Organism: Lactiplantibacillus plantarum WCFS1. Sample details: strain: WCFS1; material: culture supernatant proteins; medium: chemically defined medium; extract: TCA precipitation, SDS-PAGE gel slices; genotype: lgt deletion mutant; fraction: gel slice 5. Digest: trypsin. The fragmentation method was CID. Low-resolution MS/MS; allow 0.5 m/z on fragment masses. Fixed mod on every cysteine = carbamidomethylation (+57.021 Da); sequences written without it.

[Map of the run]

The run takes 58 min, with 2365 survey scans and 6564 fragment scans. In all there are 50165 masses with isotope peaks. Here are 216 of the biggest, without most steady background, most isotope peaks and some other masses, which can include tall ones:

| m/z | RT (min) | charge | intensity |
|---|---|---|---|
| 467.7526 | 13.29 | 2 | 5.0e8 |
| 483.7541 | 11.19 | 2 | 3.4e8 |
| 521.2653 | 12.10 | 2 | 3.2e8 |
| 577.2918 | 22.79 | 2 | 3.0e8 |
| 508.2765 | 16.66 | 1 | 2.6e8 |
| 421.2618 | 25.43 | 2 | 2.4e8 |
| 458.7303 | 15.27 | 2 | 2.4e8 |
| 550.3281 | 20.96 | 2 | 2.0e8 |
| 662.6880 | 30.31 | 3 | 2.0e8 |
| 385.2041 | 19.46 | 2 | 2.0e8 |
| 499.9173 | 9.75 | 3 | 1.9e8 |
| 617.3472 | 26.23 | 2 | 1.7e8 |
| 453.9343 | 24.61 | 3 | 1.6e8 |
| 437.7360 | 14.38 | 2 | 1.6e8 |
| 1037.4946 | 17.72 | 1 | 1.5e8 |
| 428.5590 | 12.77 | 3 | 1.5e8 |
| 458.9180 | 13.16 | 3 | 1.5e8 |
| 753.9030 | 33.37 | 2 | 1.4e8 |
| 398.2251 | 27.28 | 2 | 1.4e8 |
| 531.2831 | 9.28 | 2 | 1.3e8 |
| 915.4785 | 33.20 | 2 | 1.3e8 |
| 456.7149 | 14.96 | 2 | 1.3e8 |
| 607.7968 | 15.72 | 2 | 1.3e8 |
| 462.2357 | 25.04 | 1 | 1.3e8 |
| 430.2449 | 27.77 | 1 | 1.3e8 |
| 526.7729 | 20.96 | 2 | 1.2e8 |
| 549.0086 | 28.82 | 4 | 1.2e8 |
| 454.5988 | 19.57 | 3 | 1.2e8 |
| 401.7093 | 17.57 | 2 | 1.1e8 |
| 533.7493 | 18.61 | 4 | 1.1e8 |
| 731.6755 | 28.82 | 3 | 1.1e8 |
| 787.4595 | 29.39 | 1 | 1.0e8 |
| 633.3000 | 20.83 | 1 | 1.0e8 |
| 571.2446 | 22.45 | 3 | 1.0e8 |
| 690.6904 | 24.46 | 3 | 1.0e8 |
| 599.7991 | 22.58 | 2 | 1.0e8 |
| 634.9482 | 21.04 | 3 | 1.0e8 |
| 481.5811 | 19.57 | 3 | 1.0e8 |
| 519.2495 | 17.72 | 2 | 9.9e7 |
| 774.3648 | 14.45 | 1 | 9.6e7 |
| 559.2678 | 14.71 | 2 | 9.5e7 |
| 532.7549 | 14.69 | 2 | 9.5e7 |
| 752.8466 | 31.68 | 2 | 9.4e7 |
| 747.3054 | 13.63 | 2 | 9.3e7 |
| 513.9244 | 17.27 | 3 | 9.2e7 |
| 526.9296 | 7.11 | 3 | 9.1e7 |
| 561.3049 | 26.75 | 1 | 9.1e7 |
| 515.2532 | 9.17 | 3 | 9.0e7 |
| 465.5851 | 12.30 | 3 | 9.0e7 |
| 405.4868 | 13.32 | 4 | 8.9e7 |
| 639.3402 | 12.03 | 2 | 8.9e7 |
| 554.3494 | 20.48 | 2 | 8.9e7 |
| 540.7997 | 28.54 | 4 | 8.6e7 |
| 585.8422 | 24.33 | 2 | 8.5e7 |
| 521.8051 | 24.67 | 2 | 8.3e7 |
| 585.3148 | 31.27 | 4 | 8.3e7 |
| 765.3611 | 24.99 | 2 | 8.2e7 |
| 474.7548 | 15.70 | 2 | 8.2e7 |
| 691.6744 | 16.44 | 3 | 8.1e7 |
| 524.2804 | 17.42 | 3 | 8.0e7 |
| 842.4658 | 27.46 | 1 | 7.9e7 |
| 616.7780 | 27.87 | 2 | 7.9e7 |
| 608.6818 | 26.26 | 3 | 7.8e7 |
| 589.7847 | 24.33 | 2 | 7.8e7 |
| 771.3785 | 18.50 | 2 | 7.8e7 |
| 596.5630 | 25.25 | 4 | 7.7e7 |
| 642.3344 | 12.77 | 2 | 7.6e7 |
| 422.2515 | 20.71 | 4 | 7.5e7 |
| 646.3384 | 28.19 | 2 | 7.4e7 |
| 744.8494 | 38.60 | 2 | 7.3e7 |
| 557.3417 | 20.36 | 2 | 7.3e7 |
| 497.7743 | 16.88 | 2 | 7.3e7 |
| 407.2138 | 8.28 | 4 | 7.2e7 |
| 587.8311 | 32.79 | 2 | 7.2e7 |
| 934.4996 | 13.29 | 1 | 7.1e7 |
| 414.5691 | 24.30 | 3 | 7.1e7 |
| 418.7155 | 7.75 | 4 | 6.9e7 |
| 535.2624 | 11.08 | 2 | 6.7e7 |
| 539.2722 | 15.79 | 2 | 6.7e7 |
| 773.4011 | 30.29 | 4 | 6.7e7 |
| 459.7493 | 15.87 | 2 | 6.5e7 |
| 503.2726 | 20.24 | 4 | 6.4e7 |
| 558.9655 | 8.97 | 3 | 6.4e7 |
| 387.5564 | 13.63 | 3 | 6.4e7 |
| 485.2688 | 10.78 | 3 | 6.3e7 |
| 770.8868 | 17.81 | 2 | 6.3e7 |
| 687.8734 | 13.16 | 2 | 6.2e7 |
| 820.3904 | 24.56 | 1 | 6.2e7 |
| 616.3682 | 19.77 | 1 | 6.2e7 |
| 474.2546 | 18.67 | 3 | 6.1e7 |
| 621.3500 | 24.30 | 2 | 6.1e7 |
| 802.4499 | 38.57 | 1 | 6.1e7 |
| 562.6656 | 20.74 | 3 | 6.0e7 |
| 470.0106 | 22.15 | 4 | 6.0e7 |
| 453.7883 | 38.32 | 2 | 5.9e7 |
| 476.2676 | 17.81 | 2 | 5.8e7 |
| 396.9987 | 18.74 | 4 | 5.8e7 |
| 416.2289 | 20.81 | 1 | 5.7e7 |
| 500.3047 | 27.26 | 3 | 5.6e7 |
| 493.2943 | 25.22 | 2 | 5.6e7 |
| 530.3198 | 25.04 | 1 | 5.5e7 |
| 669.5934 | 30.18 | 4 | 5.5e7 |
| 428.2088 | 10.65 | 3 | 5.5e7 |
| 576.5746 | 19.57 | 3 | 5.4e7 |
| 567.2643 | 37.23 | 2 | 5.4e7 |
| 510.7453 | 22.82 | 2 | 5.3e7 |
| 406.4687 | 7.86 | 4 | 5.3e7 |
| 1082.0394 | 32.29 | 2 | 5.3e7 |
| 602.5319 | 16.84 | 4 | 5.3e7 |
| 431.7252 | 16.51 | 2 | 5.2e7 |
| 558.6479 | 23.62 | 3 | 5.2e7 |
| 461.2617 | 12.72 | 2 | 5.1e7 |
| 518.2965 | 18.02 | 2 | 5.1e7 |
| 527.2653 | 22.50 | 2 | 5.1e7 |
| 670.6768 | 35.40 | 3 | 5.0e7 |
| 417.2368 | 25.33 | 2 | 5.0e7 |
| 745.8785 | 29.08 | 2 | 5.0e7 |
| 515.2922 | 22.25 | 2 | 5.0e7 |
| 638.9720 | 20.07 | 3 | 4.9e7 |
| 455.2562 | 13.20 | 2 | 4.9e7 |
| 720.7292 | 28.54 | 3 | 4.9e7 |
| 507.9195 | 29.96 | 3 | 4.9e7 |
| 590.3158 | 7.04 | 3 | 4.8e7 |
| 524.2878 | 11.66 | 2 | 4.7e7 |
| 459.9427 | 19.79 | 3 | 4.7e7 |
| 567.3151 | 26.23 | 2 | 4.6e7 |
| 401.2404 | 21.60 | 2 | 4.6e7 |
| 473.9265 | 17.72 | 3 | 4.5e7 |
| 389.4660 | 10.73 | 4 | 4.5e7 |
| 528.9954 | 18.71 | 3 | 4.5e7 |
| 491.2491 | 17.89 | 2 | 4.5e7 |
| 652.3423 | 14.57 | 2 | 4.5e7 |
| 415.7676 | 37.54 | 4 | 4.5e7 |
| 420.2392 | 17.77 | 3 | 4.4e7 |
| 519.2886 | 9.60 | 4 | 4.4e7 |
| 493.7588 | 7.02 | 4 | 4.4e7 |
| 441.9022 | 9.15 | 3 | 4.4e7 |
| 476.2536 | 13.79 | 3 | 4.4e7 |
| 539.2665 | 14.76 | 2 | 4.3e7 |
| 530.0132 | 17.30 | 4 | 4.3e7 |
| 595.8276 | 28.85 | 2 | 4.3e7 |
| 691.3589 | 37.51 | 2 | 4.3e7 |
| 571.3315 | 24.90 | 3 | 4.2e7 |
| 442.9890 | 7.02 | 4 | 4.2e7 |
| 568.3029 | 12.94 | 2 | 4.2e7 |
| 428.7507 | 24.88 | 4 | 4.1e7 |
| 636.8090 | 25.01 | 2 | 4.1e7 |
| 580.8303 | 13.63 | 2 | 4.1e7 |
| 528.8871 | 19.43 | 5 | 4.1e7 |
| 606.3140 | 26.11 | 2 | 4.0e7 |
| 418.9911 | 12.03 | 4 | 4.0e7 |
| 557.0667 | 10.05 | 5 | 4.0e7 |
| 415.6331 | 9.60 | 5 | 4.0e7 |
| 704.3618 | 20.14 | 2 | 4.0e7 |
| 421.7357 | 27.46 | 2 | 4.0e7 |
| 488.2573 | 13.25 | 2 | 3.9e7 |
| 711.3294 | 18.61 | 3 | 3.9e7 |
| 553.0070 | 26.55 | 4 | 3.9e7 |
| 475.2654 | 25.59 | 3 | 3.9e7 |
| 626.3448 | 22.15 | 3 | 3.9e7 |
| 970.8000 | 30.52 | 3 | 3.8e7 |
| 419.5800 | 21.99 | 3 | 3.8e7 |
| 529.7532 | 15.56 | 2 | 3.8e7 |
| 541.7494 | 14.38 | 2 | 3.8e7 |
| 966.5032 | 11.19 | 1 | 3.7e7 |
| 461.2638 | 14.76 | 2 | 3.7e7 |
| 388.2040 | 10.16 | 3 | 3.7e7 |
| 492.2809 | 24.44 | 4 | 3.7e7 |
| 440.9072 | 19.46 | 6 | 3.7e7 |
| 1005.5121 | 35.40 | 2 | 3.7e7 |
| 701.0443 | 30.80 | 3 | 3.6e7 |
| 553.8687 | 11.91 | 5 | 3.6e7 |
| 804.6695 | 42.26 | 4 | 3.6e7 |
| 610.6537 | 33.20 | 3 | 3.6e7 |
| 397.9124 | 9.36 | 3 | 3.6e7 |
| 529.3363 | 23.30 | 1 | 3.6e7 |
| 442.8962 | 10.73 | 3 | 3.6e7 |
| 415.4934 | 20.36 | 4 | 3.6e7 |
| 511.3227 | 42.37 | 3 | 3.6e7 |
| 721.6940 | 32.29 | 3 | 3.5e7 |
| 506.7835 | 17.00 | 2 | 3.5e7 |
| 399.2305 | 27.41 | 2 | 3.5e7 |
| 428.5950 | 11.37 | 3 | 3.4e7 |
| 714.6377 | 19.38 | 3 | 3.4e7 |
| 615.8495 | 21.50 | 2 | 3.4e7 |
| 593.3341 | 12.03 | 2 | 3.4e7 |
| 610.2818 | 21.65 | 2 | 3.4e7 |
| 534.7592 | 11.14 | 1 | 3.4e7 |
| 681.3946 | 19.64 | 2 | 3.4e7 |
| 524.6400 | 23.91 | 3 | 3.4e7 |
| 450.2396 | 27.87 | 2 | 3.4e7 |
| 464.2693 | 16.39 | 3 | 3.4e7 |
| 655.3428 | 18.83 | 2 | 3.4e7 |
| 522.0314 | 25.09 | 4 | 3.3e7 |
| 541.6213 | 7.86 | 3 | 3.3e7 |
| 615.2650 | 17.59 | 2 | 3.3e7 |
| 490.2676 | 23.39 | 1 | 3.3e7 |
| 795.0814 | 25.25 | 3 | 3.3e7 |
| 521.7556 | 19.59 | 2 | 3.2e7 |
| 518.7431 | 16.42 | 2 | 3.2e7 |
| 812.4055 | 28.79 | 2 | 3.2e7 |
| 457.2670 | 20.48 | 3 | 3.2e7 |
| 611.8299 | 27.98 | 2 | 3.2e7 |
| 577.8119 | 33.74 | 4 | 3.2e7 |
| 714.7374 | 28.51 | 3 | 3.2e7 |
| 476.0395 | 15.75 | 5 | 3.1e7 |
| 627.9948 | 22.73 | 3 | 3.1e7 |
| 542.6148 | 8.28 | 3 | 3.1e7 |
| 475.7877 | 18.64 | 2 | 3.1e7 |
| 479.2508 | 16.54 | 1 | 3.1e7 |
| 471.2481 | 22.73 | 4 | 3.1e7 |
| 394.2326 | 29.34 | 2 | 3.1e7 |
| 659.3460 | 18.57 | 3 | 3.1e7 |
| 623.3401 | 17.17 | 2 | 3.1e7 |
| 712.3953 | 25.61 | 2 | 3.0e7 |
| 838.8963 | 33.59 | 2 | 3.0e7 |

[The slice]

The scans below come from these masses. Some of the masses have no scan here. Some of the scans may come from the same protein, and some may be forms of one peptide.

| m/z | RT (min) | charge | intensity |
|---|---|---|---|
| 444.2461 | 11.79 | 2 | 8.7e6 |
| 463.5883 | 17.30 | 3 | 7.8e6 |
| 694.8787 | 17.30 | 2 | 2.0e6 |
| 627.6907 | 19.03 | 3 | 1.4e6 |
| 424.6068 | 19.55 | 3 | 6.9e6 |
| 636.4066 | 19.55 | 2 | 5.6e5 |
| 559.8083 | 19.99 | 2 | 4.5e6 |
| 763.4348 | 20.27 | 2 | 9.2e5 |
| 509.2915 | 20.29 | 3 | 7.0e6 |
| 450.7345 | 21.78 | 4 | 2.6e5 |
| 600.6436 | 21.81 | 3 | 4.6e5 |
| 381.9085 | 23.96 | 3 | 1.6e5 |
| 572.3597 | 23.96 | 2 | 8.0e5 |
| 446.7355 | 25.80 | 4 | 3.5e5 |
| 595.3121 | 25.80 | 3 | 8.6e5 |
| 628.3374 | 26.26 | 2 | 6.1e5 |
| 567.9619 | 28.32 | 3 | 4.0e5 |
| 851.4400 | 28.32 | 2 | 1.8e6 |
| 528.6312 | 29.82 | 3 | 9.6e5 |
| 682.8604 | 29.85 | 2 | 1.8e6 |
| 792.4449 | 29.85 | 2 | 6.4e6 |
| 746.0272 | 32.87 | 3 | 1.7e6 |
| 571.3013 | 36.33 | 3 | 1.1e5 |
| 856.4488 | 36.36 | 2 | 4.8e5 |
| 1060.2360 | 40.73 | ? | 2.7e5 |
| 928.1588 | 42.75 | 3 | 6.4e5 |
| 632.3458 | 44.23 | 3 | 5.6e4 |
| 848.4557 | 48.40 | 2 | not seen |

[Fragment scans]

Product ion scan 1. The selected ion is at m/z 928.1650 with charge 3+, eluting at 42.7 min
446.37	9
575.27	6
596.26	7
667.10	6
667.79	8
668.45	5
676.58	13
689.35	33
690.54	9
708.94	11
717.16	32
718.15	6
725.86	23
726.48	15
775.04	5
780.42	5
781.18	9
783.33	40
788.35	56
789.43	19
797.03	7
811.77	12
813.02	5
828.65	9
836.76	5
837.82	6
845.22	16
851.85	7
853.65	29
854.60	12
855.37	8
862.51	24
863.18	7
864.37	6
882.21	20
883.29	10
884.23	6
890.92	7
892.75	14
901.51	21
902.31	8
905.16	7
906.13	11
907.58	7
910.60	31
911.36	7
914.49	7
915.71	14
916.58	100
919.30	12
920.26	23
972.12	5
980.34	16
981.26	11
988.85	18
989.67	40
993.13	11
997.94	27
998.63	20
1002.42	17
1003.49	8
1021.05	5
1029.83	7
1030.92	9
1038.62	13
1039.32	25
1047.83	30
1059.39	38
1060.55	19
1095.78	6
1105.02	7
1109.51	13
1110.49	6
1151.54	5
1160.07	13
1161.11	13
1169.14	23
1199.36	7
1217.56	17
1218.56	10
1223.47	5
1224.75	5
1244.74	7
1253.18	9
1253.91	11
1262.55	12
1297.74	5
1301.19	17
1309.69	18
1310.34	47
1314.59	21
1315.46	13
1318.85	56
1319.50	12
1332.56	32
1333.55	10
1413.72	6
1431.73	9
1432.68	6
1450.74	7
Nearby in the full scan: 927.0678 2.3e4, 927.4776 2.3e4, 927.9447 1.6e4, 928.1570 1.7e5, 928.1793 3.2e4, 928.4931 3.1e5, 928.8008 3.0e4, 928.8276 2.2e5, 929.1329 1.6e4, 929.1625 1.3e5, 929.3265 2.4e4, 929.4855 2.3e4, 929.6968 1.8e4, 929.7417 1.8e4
Fragment assignments:
446.37 y3
575.27 y4
689.35 y5
788.35 y6
901.51 y7
1002.42 y8
1059.39 y9
1217.56 y11
1332.56 y12
1431.73 y13
780.42 y14^2
596.26 b5
781.18 b7
1109.51 b10
1223.47 b11
676.58 b12^2
1450.74 b13
725.86 b13^2
783.33 b14^2
811.77 b15^2
862.51 b16^2
890.92 b17^2
997.94 b19^2
1047.83 b20^2
1169.14 b22^2
1262.55 b23^2
1318.85 b24^2
1038.62 b20-18^2
1160.07 b22-18^2
1253.18 b23-18^2
1309.69 b24-18^2
690.54 y5 13C
789.43 y6 13C
1003.49 y8 13C
1060.55 y9 13C
1110.49 b10 13C
1218.56 y11 13C
1333.55 y12 13C
ID: VLHFVNATNLNQVDGTGTIVNEWIK (very strong)

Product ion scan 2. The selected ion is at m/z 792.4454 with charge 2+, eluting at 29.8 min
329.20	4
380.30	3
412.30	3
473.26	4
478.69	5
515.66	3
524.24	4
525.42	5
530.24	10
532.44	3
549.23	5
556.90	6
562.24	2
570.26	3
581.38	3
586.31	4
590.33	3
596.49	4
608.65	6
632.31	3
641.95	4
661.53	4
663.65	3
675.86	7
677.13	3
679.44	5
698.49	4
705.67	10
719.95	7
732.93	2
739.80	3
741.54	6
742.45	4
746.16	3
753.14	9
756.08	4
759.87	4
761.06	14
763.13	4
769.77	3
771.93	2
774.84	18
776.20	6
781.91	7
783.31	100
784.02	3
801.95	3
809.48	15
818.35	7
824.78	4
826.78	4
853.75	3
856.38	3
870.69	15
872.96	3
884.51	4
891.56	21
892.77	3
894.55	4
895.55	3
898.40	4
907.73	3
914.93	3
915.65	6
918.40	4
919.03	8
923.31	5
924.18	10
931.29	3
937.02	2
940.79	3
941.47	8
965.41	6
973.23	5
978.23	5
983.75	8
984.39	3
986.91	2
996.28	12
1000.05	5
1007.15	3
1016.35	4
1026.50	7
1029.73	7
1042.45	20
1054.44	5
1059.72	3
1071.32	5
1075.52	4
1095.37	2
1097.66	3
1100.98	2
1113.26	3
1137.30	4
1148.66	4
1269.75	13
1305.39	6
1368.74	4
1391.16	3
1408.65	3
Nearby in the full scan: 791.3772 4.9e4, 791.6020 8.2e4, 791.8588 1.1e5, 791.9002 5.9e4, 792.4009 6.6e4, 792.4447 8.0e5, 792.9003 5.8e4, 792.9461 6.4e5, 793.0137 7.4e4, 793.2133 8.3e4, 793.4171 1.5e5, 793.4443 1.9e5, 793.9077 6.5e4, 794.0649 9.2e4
Fragment assignments:
473.26 y5
530.24 y6
870.69 y9
1042.45 y11
1368.74 y14
1054.44 b10
524.24 b5-18
1269.75 y13 or b13
783.31 prec-18^2
ID: QSVNLTAQVLGGTAPK (very strong)

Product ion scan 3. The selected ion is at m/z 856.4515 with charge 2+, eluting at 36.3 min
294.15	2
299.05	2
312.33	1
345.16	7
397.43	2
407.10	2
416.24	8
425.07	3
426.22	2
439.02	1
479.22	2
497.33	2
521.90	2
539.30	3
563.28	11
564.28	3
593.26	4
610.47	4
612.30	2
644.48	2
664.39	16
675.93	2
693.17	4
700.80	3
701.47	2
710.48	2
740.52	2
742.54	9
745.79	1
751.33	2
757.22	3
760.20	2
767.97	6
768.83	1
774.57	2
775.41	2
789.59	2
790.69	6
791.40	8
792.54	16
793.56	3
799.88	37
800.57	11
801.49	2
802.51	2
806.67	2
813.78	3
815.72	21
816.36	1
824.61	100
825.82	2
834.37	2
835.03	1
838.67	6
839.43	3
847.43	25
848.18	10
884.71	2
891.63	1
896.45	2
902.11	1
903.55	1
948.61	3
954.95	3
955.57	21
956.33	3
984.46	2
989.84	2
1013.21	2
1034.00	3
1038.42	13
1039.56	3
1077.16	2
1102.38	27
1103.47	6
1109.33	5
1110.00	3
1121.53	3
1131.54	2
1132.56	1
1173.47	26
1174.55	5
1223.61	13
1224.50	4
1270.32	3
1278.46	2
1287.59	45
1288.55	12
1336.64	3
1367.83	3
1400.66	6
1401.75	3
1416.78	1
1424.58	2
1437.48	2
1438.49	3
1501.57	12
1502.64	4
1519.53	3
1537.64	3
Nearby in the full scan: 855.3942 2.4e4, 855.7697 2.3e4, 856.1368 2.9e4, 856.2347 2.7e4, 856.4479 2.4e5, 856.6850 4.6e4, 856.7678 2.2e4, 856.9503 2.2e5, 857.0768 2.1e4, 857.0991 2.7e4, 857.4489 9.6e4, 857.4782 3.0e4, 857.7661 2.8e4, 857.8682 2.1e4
Fragment assignments:
345.16 y3
416.24 y4
563.28 y5
664.39 y6
792.54 y7
955.57 y8
1102.38 y9
1173.47 y10
1287.59 y11
1400.66 y12
700.80 y12^2
1501.57 y13
799.88 y14^2
539.30 b5
757.22 b7
1537.64 b14
775.41 y7-17
742.54 y13-18^2
294.15 b3-18
593.26 b6-17
1131.54 b10-18
1121.53 a10
847.43 prec-18^2
848.18 prec-17^2
564.28 y5 13C
793.56 y7 13C
1103.47 y9 13C
1174.55 y10 13C
1288.55 y11 13C
1401.75 y12 13C
1502.64 y13 13C
ID: IPTINAM(ox)YQTFAGLR (very strong)

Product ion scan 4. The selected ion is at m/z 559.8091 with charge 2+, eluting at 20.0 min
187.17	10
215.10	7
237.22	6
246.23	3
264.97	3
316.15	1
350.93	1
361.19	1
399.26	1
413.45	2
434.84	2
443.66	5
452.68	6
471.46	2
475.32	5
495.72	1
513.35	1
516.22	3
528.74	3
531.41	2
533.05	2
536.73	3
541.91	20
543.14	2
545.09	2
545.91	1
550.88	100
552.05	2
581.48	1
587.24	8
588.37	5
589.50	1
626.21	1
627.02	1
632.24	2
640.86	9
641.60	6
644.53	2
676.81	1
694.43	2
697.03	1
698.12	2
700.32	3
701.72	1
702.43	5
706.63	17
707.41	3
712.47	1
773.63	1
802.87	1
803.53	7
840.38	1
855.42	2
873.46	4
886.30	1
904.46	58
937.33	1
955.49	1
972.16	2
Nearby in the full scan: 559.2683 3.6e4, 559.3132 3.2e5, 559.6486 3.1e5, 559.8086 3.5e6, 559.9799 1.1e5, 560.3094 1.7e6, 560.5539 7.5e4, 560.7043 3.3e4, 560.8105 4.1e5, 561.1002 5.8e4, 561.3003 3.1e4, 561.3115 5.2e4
Fragment assignments:
246.23 y2
475.32 y4
702.43 y6
803.53 y7
904.46 y8
452.68 y8^2
215.10 b2
531.41 b5
873.46 b8
187.17 a2
550.88 prec-18^2
ID: TLTTNLNDVK (very strong)

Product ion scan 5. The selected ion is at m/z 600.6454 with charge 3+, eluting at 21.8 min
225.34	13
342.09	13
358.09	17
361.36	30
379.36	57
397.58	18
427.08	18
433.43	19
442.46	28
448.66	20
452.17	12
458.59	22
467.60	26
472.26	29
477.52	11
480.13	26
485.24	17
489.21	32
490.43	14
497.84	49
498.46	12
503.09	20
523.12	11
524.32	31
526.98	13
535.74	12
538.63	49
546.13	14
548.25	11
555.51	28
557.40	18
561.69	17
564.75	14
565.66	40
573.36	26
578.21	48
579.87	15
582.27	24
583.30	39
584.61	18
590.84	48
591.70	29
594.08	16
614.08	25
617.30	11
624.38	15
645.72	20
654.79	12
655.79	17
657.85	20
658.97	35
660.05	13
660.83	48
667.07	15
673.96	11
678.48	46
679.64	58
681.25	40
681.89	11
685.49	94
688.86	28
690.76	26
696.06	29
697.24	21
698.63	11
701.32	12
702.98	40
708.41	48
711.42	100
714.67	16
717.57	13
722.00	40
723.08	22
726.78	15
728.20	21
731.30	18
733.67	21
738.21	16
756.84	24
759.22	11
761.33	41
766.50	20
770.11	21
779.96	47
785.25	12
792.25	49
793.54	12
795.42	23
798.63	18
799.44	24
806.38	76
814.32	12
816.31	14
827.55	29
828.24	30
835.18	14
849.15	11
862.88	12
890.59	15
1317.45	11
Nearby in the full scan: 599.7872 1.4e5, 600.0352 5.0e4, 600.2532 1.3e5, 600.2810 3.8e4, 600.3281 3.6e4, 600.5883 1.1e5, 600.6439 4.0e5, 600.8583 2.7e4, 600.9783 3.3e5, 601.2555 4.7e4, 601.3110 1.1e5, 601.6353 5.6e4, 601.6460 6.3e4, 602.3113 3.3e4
Fragment assignments:
578.21 y5
806.38 y7
467.60 y8^2
711.42 y12^2
779.96 y13^2
379.36 b3
497.84 b8^2
555.51 b9^2
792.25 b13^2
573.36 b5-18
701.32 b6-18
827.55 b14^2 or y14-18^2
ID: KLHPDQFQDLNM(ox)VAK (very strong)

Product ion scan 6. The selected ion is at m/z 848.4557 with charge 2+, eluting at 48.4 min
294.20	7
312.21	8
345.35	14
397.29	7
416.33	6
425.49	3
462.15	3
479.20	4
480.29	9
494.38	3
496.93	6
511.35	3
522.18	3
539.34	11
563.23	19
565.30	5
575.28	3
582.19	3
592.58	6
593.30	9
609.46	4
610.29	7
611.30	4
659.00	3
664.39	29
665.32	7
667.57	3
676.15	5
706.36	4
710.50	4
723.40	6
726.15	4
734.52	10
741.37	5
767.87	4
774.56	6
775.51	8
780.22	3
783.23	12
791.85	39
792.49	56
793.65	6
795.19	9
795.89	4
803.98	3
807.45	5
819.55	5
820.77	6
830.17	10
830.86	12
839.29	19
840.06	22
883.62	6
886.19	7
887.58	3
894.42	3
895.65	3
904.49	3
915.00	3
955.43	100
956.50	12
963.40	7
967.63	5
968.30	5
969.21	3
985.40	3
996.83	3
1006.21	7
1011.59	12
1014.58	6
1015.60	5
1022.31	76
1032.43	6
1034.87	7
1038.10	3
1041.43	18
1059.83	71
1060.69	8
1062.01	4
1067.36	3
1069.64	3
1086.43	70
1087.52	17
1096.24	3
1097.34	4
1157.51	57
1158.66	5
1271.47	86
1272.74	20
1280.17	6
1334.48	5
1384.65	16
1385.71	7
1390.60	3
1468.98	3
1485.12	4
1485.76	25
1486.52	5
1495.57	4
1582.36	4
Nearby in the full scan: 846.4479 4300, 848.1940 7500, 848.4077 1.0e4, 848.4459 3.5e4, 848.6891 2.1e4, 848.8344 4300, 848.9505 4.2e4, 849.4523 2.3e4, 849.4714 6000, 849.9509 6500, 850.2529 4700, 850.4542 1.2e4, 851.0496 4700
Against scan 3, the neutral mass is about 15.99 Da lighter. Shared peaks include scan 3's b5, y3, y4, y5, y6, y7 and y8. Shifted by that mass: scan 3's b7 to 741.37, y9 to 1086.43, y10 to 1157.51, y11 to 1271.47, y12 to 1384.65.
Fragment assignments:
345.35 y3
416.33 y4
563.23 y5
664.39 y6
792.49 y7
955.43 y8
1086.43 y9
1157.51 y10
1271.47 y11
1384.65 y12
1485.76 y13
791.85 y14^2
312.21 b3
539.34 b5
610.29 b6
741.37 b7
904.49 b8
1032.43 b9
734.52 y13-18^2
294.20 b3-18
522.18 b5-17
593.30 b6-17
723.40 b7-18
1014.58 b9-18
1390.60 b13-18
397.29 a4
511.35 a5
839.29 prec-18^2
665.32 y6 13C
793.65 y7 13C
956.50 y8 13C
1015.60 b9-18 13C
1087.52 y9 13C
1158.66 y10 13C
1385.71 y12 13C
ID: IPTINAMYQTFAGLR (very strong)

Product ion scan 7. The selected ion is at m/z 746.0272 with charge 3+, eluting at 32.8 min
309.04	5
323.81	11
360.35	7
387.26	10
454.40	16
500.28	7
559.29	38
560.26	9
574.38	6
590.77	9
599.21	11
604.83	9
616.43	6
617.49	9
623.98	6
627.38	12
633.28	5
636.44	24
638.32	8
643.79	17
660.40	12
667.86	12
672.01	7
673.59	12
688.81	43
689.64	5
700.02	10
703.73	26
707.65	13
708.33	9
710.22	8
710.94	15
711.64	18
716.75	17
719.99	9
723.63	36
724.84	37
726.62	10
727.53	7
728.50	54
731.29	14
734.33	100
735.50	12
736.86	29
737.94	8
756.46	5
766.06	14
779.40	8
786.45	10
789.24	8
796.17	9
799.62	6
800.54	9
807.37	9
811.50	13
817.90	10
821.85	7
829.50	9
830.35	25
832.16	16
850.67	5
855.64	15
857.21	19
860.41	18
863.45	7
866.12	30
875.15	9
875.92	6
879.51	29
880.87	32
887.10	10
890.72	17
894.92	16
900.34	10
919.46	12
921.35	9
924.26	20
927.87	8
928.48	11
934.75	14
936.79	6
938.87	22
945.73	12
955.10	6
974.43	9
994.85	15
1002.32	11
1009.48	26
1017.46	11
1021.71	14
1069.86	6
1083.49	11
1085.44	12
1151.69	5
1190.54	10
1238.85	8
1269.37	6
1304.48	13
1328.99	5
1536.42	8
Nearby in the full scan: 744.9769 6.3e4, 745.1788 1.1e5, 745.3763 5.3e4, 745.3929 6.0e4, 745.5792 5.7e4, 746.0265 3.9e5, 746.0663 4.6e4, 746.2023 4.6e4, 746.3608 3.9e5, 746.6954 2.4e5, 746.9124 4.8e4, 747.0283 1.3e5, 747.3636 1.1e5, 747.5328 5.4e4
Fragment assignments:
360.35 y3
559.29 y5
660.40 y6
860.41 y8
1151.69 y10
726.62 y12^2
927.87 y15^2
1009.48 y16^2
673.59 y16^3
1083.49 y17^2
638.32 b5
1085.44 b8
688.81 b10^2
789.24 b12^2
875.15 b14^2
938.87 b15^2
974.43 b16^2
866.12 b14-18^2
560.26 y5 13C
ID: AFYQQFYHYQLSTAQANR (very strong)

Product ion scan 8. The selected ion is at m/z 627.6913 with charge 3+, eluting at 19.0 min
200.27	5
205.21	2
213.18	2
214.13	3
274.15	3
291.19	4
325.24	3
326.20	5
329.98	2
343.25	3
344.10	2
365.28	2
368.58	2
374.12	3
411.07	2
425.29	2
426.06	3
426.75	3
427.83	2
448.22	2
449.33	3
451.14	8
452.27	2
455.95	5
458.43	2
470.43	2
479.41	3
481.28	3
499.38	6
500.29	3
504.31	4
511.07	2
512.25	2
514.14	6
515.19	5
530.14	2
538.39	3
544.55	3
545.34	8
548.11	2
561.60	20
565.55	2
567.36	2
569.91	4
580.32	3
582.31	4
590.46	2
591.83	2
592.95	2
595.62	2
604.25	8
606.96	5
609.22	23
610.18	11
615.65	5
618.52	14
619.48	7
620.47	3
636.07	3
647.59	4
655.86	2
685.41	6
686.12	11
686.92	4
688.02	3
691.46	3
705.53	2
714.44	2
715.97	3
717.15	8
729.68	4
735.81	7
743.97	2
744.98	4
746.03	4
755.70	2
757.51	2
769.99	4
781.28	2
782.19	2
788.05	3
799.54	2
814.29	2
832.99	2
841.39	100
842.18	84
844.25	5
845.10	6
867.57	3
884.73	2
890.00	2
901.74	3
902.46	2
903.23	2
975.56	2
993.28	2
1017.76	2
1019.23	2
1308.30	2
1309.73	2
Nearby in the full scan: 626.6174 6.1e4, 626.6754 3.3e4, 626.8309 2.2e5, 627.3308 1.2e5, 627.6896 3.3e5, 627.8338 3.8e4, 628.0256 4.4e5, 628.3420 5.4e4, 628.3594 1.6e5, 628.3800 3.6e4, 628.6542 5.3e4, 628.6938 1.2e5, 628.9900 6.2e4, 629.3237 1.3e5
Fragment assignments:
374.12 y3
451.14 y8^2
686.12 y13^2
841.39 y16^2
561.60 y16^3
604.25 y17^3
200.27 b2
705.53 b7-18
ID: AKPDVVIAADTAQVKQAR (weak)

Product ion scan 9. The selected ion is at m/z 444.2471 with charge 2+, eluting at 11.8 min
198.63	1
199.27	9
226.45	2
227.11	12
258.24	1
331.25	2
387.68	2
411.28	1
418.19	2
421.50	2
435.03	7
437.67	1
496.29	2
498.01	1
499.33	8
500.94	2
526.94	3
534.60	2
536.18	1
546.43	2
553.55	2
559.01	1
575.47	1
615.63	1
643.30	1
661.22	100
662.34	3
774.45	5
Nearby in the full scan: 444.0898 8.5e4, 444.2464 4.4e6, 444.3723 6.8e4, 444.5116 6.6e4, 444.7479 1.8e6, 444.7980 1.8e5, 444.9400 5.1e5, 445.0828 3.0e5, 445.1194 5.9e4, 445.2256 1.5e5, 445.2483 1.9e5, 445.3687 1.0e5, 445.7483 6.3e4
Fragment assignments:
546.43 y6
661.22 y7
774.45 y8
387.68 y8^2
227.11 b2
199.27 a2
662.34 y7 13C
ID: LLN(deam)GASSPK (very strong)

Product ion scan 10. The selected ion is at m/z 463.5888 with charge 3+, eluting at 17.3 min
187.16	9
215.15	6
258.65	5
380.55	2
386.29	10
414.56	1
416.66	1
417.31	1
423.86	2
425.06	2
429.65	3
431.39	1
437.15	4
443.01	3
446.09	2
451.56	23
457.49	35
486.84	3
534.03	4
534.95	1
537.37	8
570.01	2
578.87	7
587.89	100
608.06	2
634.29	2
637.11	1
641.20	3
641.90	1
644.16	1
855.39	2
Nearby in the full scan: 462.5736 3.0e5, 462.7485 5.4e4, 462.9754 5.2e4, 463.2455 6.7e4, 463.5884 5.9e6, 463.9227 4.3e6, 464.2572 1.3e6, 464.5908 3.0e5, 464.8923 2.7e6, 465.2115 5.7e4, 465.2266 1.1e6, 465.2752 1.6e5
Fragment assignments:
258.65 y4^2
429.65 y7^2
537.37 y9^2
587.89 y10^2
215.15 b2
437.15 b8^2
608.06 b11^2
578.87 y10-18^2
386.29 y10-18^3
855.39 b8-18
187.16 a2
457.49 prec-18^3
ID: TLTTNLNDVKNR (very strong)

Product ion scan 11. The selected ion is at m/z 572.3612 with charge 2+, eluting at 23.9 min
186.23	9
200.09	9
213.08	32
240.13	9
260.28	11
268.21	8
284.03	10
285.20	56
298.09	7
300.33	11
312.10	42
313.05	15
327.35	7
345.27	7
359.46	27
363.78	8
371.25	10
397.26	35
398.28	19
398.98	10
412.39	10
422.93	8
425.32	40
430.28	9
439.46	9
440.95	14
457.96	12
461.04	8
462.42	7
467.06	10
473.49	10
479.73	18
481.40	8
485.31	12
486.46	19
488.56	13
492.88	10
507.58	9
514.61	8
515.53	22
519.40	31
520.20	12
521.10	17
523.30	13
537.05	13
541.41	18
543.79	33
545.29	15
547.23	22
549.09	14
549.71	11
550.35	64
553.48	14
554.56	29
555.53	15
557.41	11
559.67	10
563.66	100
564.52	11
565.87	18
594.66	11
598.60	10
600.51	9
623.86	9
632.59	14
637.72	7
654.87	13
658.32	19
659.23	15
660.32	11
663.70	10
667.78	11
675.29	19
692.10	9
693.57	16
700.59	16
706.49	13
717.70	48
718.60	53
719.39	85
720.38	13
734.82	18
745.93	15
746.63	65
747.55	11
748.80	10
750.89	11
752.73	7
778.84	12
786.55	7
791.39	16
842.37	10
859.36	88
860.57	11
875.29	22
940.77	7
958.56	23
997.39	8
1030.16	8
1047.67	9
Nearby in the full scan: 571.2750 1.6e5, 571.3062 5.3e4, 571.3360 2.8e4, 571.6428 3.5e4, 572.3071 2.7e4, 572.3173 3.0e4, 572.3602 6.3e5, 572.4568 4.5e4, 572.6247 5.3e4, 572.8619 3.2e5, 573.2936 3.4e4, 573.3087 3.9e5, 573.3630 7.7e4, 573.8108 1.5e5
Fragment assignments:
746.63 y7
859.36 y8
958.56 y9
515.53 y10^2
186.23 b2
285.20 b3
485.31 b5
363.78 b7^2
997.39 b10
940.77 y9-18
268.21 b3-17
563.66 prec-18^2
747.55 y7 13C
ID: NAVLSKLTAVK (very strong)

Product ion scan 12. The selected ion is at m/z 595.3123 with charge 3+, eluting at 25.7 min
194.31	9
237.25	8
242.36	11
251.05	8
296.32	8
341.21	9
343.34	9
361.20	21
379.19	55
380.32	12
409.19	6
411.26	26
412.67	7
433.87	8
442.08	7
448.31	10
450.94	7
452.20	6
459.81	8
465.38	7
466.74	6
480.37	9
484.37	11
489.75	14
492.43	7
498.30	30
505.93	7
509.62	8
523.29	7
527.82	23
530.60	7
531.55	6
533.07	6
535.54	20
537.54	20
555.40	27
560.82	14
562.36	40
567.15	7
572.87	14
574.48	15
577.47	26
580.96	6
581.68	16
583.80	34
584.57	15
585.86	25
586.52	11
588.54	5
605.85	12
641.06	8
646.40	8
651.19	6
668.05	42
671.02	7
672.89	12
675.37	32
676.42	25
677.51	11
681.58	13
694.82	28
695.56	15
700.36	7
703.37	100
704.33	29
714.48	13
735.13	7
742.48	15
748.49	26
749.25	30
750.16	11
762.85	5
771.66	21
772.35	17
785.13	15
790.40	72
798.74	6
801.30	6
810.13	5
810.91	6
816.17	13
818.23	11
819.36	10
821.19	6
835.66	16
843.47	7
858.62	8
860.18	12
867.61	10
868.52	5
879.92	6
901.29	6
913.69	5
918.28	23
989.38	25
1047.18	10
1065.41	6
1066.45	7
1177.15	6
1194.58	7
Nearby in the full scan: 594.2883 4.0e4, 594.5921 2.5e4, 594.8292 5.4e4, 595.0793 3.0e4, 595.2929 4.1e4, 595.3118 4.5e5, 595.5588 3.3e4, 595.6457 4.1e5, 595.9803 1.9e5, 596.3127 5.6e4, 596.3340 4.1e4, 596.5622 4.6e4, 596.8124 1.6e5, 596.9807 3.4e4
Compared with scan 5, this peptide measures about 16.00 Da lighter. The peaks in common include scan 5's b3 and b9^2. Shifted by that mass, divided by the ion's charge: scan 5's y5 to 562.36, y7 to 790.40, y8^2 to 459.81, y12^2 to 703.37.
Fragment assignments:
562.36 y5
675.37 y6
790.40 y7
459.81 y8^2
703.37 y12^2
379.19 b3
296.32 b5^2
433.87 b7^2
555.40 b9^2
361.20 b3-18
448.31 y4 or a4
772.35 y13^2 or y7-18
380.32 b3 13C
ID: KLHPDQFQDLNMVAK (very strong)

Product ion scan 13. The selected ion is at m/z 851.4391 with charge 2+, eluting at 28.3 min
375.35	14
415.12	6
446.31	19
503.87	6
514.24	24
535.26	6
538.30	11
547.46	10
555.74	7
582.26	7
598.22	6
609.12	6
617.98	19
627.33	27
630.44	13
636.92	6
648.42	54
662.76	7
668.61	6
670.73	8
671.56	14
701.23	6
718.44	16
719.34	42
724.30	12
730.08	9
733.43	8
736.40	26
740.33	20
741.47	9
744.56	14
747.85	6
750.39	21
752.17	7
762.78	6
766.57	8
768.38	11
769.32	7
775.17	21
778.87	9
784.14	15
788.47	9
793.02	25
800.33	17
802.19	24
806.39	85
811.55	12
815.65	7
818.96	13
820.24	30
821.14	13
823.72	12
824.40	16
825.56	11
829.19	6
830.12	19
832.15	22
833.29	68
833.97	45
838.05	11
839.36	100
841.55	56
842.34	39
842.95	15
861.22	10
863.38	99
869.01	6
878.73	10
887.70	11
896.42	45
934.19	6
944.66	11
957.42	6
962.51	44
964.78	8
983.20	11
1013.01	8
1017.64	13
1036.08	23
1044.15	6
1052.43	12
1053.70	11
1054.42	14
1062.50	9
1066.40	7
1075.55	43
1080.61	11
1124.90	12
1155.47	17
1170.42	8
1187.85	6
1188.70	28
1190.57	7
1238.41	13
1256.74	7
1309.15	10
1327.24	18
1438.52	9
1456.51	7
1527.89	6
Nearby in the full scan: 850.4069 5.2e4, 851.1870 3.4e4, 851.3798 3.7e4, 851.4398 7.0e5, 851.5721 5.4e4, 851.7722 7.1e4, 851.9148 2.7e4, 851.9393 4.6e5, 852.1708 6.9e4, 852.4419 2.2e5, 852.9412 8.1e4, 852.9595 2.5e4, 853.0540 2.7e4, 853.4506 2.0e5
Fragment assignments:
446.31 y4
648.42 y6
719.34 y7
806.39 y8
863.38 y9
962.51 y10
1075.55 y11
538.30 y11^2
1188.70 y12
750.39 y15^2
415.12 b4
514.24 b5
627.33 b6
740.33 b7
839.36 b8
896.42 b9
1054.42 b11
1155.47 b12
1256.74 b13
1527.89 b16
741.47 b7 13C
ID: SDPDVIIVGSATTAEAR (very strong)

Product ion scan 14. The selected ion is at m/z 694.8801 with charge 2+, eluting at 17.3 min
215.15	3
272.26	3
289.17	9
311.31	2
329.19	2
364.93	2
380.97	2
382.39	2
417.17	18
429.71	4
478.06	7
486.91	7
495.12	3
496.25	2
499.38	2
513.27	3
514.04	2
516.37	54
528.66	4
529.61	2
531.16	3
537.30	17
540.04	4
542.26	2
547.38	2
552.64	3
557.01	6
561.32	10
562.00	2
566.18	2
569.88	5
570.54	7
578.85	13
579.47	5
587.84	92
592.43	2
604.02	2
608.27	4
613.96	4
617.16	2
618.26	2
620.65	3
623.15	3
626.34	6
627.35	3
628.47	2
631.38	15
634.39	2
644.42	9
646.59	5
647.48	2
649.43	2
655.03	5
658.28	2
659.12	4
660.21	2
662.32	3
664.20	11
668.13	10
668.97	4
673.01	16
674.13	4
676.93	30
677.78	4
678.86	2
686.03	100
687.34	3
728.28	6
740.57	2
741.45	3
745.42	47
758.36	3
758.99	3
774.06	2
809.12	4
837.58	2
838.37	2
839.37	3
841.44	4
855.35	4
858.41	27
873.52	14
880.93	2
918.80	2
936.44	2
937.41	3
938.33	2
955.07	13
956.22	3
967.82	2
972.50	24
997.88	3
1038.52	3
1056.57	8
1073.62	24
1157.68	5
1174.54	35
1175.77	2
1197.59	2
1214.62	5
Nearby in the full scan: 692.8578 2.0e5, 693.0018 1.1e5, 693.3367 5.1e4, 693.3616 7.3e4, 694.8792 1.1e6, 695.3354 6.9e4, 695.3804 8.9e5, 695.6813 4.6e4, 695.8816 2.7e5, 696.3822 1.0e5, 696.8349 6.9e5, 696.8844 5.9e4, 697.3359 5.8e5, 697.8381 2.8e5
Same neutral mass as scan 10, in a different charge state and at about the same time. Shared peaks include scan 10's b2, y7^2, y9^2 and y10^2.
Fragment assignments:
289.17 y2
516.37 y4
631.38 y5
745.42 y6
858.41 y7
429.71 y7^2
1073.62 y9
537.30 y9^2
1174.54 y10
587.84 y10^2
215.15 b2
758.36 b7
873.52 b8
1214.62 b11
841.44 y7-17
1056.57 y9-17
1157.68 y10-17
578.85 y10-18^2
513.27 b5-18
626.34 b6-18
741.45 b7-17
855.35 b8-18
417.17 y3 or b4
644.42 b6 or y11^2
972.50 y8 or b9
686.03 prec-18^2
ID: TLTTNLNDVKNR (very strong)

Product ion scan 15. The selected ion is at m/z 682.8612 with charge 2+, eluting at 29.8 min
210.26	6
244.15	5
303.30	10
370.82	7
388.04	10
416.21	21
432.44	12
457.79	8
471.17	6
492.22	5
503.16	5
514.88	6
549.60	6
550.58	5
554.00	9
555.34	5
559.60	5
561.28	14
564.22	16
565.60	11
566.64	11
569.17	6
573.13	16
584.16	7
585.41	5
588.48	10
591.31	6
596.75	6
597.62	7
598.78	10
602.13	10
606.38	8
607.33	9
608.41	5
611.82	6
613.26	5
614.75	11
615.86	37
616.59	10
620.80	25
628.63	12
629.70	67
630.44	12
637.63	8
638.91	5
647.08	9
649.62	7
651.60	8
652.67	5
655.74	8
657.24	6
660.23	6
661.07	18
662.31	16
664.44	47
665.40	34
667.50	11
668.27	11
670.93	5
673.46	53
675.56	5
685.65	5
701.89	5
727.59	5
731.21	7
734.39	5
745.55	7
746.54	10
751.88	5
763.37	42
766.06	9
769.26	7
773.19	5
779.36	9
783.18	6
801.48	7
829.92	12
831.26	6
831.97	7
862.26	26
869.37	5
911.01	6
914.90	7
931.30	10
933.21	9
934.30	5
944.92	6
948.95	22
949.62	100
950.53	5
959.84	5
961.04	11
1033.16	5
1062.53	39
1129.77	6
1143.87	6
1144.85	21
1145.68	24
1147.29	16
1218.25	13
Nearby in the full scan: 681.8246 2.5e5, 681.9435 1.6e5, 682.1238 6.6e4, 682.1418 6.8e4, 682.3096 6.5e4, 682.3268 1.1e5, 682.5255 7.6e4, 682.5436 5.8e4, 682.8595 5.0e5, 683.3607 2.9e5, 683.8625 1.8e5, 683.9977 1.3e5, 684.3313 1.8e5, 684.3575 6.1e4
Fragment assignments:
561.28 y5
763.37 y7
862.26 y8
949.62 y9
1062.53 y10
303.30 b3
416.21 b4
503.16 b5
602.13 b6
933.21 b9
584.16 b6-18
388.04 a4
673.46 prec-18^2
934.30 b9 13C
950.53 y9 13C
ID: GNMISVTTETLAK (very strong)

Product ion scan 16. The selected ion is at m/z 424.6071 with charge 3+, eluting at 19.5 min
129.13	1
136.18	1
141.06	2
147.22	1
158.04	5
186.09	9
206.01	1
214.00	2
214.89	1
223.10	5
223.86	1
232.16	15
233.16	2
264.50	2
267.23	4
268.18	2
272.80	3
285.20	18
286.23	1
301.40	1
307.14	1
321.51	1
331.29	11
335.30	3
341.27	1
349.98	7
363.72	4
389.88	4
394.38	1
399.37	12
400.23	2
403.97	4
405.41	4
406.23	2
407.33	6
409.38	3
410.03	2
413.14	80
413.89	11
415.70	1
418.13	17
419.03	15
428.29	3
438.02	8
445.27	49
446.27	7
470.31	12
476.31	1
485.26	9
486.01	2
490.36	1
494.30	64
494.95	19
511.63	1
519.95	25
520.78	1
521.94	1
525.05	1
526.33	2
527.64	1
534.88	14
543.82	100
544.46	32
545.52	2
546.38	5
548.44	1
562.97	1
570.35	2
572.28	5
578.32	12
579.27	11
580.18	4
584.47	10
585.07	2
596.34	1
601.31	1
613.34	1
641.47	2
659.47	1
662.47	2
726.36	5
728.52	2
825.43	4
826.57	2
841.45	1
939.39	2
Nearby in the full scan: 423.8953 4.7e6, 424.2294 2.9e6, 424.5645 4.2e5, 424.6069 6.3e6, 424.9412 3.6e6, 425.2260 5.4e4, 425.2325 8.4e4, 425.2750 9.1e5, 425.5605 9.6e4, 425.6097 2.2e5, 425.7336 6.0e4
Compared with scan 11, this peptide measures about 128.09 Da heavier. The peaks in common include that scan's b2, b3, b5 and b7^2.
Fragment assignments:
445.27 y4
546.38 y5
438.02 y8^2
494.30 y9^2
543.82 y10^2
186.09 b2
285.20 b3
485.26 b5
726.36 b7
363.72 b7^2
428.29 y4-17
534.88 y10-18^2
267.23 b3-18
405.41 b8-18^2
158.04 a2
446.27 y4 13C
ID: NAVLSKLTAVKK (very strong)

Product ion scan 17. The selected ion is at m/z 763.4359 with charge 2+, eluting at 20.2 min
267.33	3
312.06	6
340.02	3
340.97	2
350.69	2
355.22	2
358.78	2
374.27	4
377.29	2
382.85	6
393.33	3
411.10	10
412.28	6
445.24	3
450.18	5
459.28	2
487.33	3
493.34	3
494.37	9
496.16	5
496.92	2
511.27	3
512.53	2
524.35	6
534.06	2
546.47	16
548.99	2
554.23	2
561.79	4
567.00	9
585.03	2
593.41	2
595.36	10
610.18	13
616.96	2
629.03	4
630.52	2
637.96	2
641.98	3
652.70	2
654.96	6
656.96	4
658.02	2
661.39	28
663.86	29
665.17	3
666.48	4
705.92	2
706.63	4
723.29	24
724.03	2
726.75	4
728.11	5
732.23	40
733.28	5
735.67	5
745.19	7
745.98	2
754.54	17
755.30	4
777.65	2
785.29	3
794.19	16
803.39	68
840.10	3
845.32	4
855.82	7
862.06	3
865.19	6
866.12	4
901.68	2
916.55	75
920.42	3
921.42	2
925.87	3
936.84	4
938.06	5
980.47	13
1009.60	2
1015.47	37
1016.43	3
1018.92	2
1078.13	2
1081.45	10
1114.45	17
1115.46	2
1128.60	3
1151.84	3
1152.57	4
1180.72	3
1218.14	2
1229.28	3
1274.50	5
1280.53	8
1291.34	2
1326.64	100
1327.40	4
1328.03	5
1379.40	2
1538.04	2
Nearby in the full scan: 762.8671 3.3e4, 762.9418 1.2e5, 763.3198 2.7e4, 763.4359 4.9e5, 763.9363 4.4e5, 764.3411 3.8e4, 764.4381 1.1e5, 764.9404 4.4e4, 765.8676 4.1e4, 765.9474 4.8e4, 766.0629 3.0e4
Fragment assignments:
374.27 y3
445.24 y4
546.47 y5
661.39 y6
732.23 y7
803.39 y8
916.55 y9
1015.47 y10
1114.45 y11
1326.64 y13
663.86 y13^2
511.27 b5
610.18 b6
723.29 b7
794.19 b8
980.47 b10
1081.45 b11
1152.57 b12
1280.53 b13
785.29 y8-18
494.37 b5-17
754.54 prec-18^2
733.28 y7 13C
1016.43 y10 13C
1115.46 y11 13C
ID: AKPDVVIAADTAQVK (very strong)

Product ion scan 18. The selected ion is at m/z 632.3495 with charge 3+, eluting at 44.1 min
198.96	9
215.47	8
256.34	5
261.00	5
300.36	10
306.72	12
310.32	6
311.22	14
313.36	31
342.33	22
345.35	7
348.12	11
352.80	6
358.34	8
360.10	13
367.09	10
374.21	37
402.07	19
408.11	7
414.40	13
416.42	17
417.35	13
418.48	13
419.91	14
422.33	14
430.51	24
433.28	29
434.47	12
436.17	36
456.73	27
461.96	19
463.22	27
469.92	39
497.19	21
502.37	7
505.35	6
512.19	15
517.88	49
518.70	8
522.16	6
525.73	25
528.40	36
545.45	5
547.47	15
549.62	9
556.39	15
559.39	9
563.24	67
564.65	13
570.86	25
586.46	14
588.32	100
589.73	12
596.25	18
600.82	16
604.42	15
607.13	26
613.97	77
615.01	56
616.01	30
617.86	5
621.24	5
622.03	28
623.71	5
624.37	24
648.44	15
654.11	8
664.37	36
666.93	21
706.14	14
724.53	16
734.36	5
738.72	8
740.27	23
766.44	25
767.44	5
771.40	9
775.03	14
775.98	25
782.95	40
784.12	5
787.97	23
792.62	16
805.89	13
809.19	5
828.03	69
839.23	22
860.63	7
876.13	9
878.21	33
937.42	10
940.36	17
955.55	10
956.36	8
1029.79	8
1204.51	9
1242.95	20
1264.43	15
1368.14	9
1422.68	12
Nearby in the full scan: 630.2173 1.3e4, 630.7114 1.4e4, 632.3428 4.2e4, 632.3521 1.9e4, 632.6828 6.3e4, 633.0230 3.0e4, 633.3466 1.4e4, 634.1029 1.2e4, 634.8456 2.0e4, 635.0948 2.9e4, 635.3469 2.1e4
Relative to scan 6, this peptide measures about 199.13 Da heavier. The peaks in common include that scan's y3, y4, y5, y6 and y8. Moved by the same mass: scan 6's b7 to 940.36 (b9 here).
Fragment assignments:
345.35 y3
416.42 y4
563.24 y5
664.37 y6
955.55 y8
313.36 b3
256.34 b5^2
624.37 b6
940.36 b9
666.93 b12^2
740.27 b13^2
775.98 b14^2
545.45 y5-18
734.36 y13-18^2
782.95 y14-18^2
461.96 b9-18^2
956.36 y8 13C
ID: AKIPTINAMYQTFAGLR (very strong)

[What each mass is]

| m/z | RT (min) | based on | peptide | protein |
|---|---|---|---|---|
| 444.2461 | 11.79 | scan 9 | LLN(deam)GASSPK | fecB |
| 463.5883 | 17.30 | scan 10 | TLTTNLNDVKNR | fecB |
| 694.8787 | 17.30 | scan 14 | TLTTNLNDVKNR | fecB |
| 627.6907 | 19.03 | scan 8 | AKPDVVIAADTAQVKQAR (uncertain) | fecB, if the peptide is right |
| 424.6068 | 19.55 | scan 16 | NAVLSKLTAVKK | fecB |
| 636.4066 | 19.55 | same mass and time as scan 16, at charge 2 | NAVLSKLTAVKK | fecB |
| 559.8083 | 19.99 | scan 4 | TLTTNLNDVK | fecB |
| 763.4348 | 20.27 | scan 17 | AKPDVVIAADTAQVK | fecB |
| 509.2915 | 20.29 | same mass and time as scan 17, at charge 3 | AKPDVVIAADTAQVK | fecB |
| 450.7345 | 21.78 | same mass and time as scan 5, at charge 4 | KLHPDQFQDLNM(ox)VAK | fecB |
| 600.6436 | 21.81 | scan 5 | KLHPDQFQDLNM(ox)VAK | fecB |
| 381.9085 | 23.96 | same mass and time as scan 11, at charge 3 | NAVLSKLTAVK | fecB |
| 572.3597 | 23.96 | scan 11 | NAVLSKLTAVK | fecB |
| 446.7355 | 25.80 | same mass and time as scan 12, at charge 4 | KLHPDQFQDLNMVAK | fecB |
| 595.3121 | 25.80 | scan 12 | KLHPDQFQDLNMVAK | fecB |
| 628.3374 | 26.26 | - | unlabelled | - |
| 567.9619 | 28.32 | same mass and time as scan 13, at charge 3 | SDPDVIIVGSATTAEAR | fecB |
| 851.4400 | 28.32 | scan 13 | SDPDVIIVGSATTAEAR | fecB |
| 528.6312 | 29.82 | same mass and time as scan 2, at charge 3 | QSVNLTAQVLGGTAPK | fecB |
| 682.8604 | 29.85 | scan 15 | GNMISVTTETLAK | fecB |
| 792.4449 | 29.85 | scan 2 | QSVNLTAQVLGGTAPK | fecB |
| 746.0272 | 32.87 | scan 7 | AFYQQFYHYQLSTAQANR | fecB |
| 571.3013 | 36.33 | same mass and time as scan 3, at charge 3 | IPTINAM(ox)YQTFAGLR | fecB |
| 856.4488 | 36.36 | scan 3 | IPTINAM(ox)YQTFAGLR | fecB |
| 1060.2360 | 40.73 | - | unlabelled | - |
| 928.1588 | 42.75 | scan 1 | VLHFVNATNLNQVDGTGTIVNEWIK | fecB |
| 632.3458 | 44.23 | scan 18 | AKIPTINAMYQTFAGLR | fecB |
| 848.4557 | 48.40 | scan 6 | IPTINAMYQTFAGLR | fecB |

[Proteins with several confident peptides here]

- Scans 1, 2, 3, 4, 5, 6, 7, 9, 10, 11, 12, 13, 14, 15, 16, 17 and 18: 14 peptides of Iron chelatin ABC transporter, substrate binding protein (fecB, F9UNL3). These scans cover residues 121-135, 140-172, 180-191, 201-225, 237-266, 272-283, 313-327 and 330-356 of its 356 residues. Scan 8 may belong here too.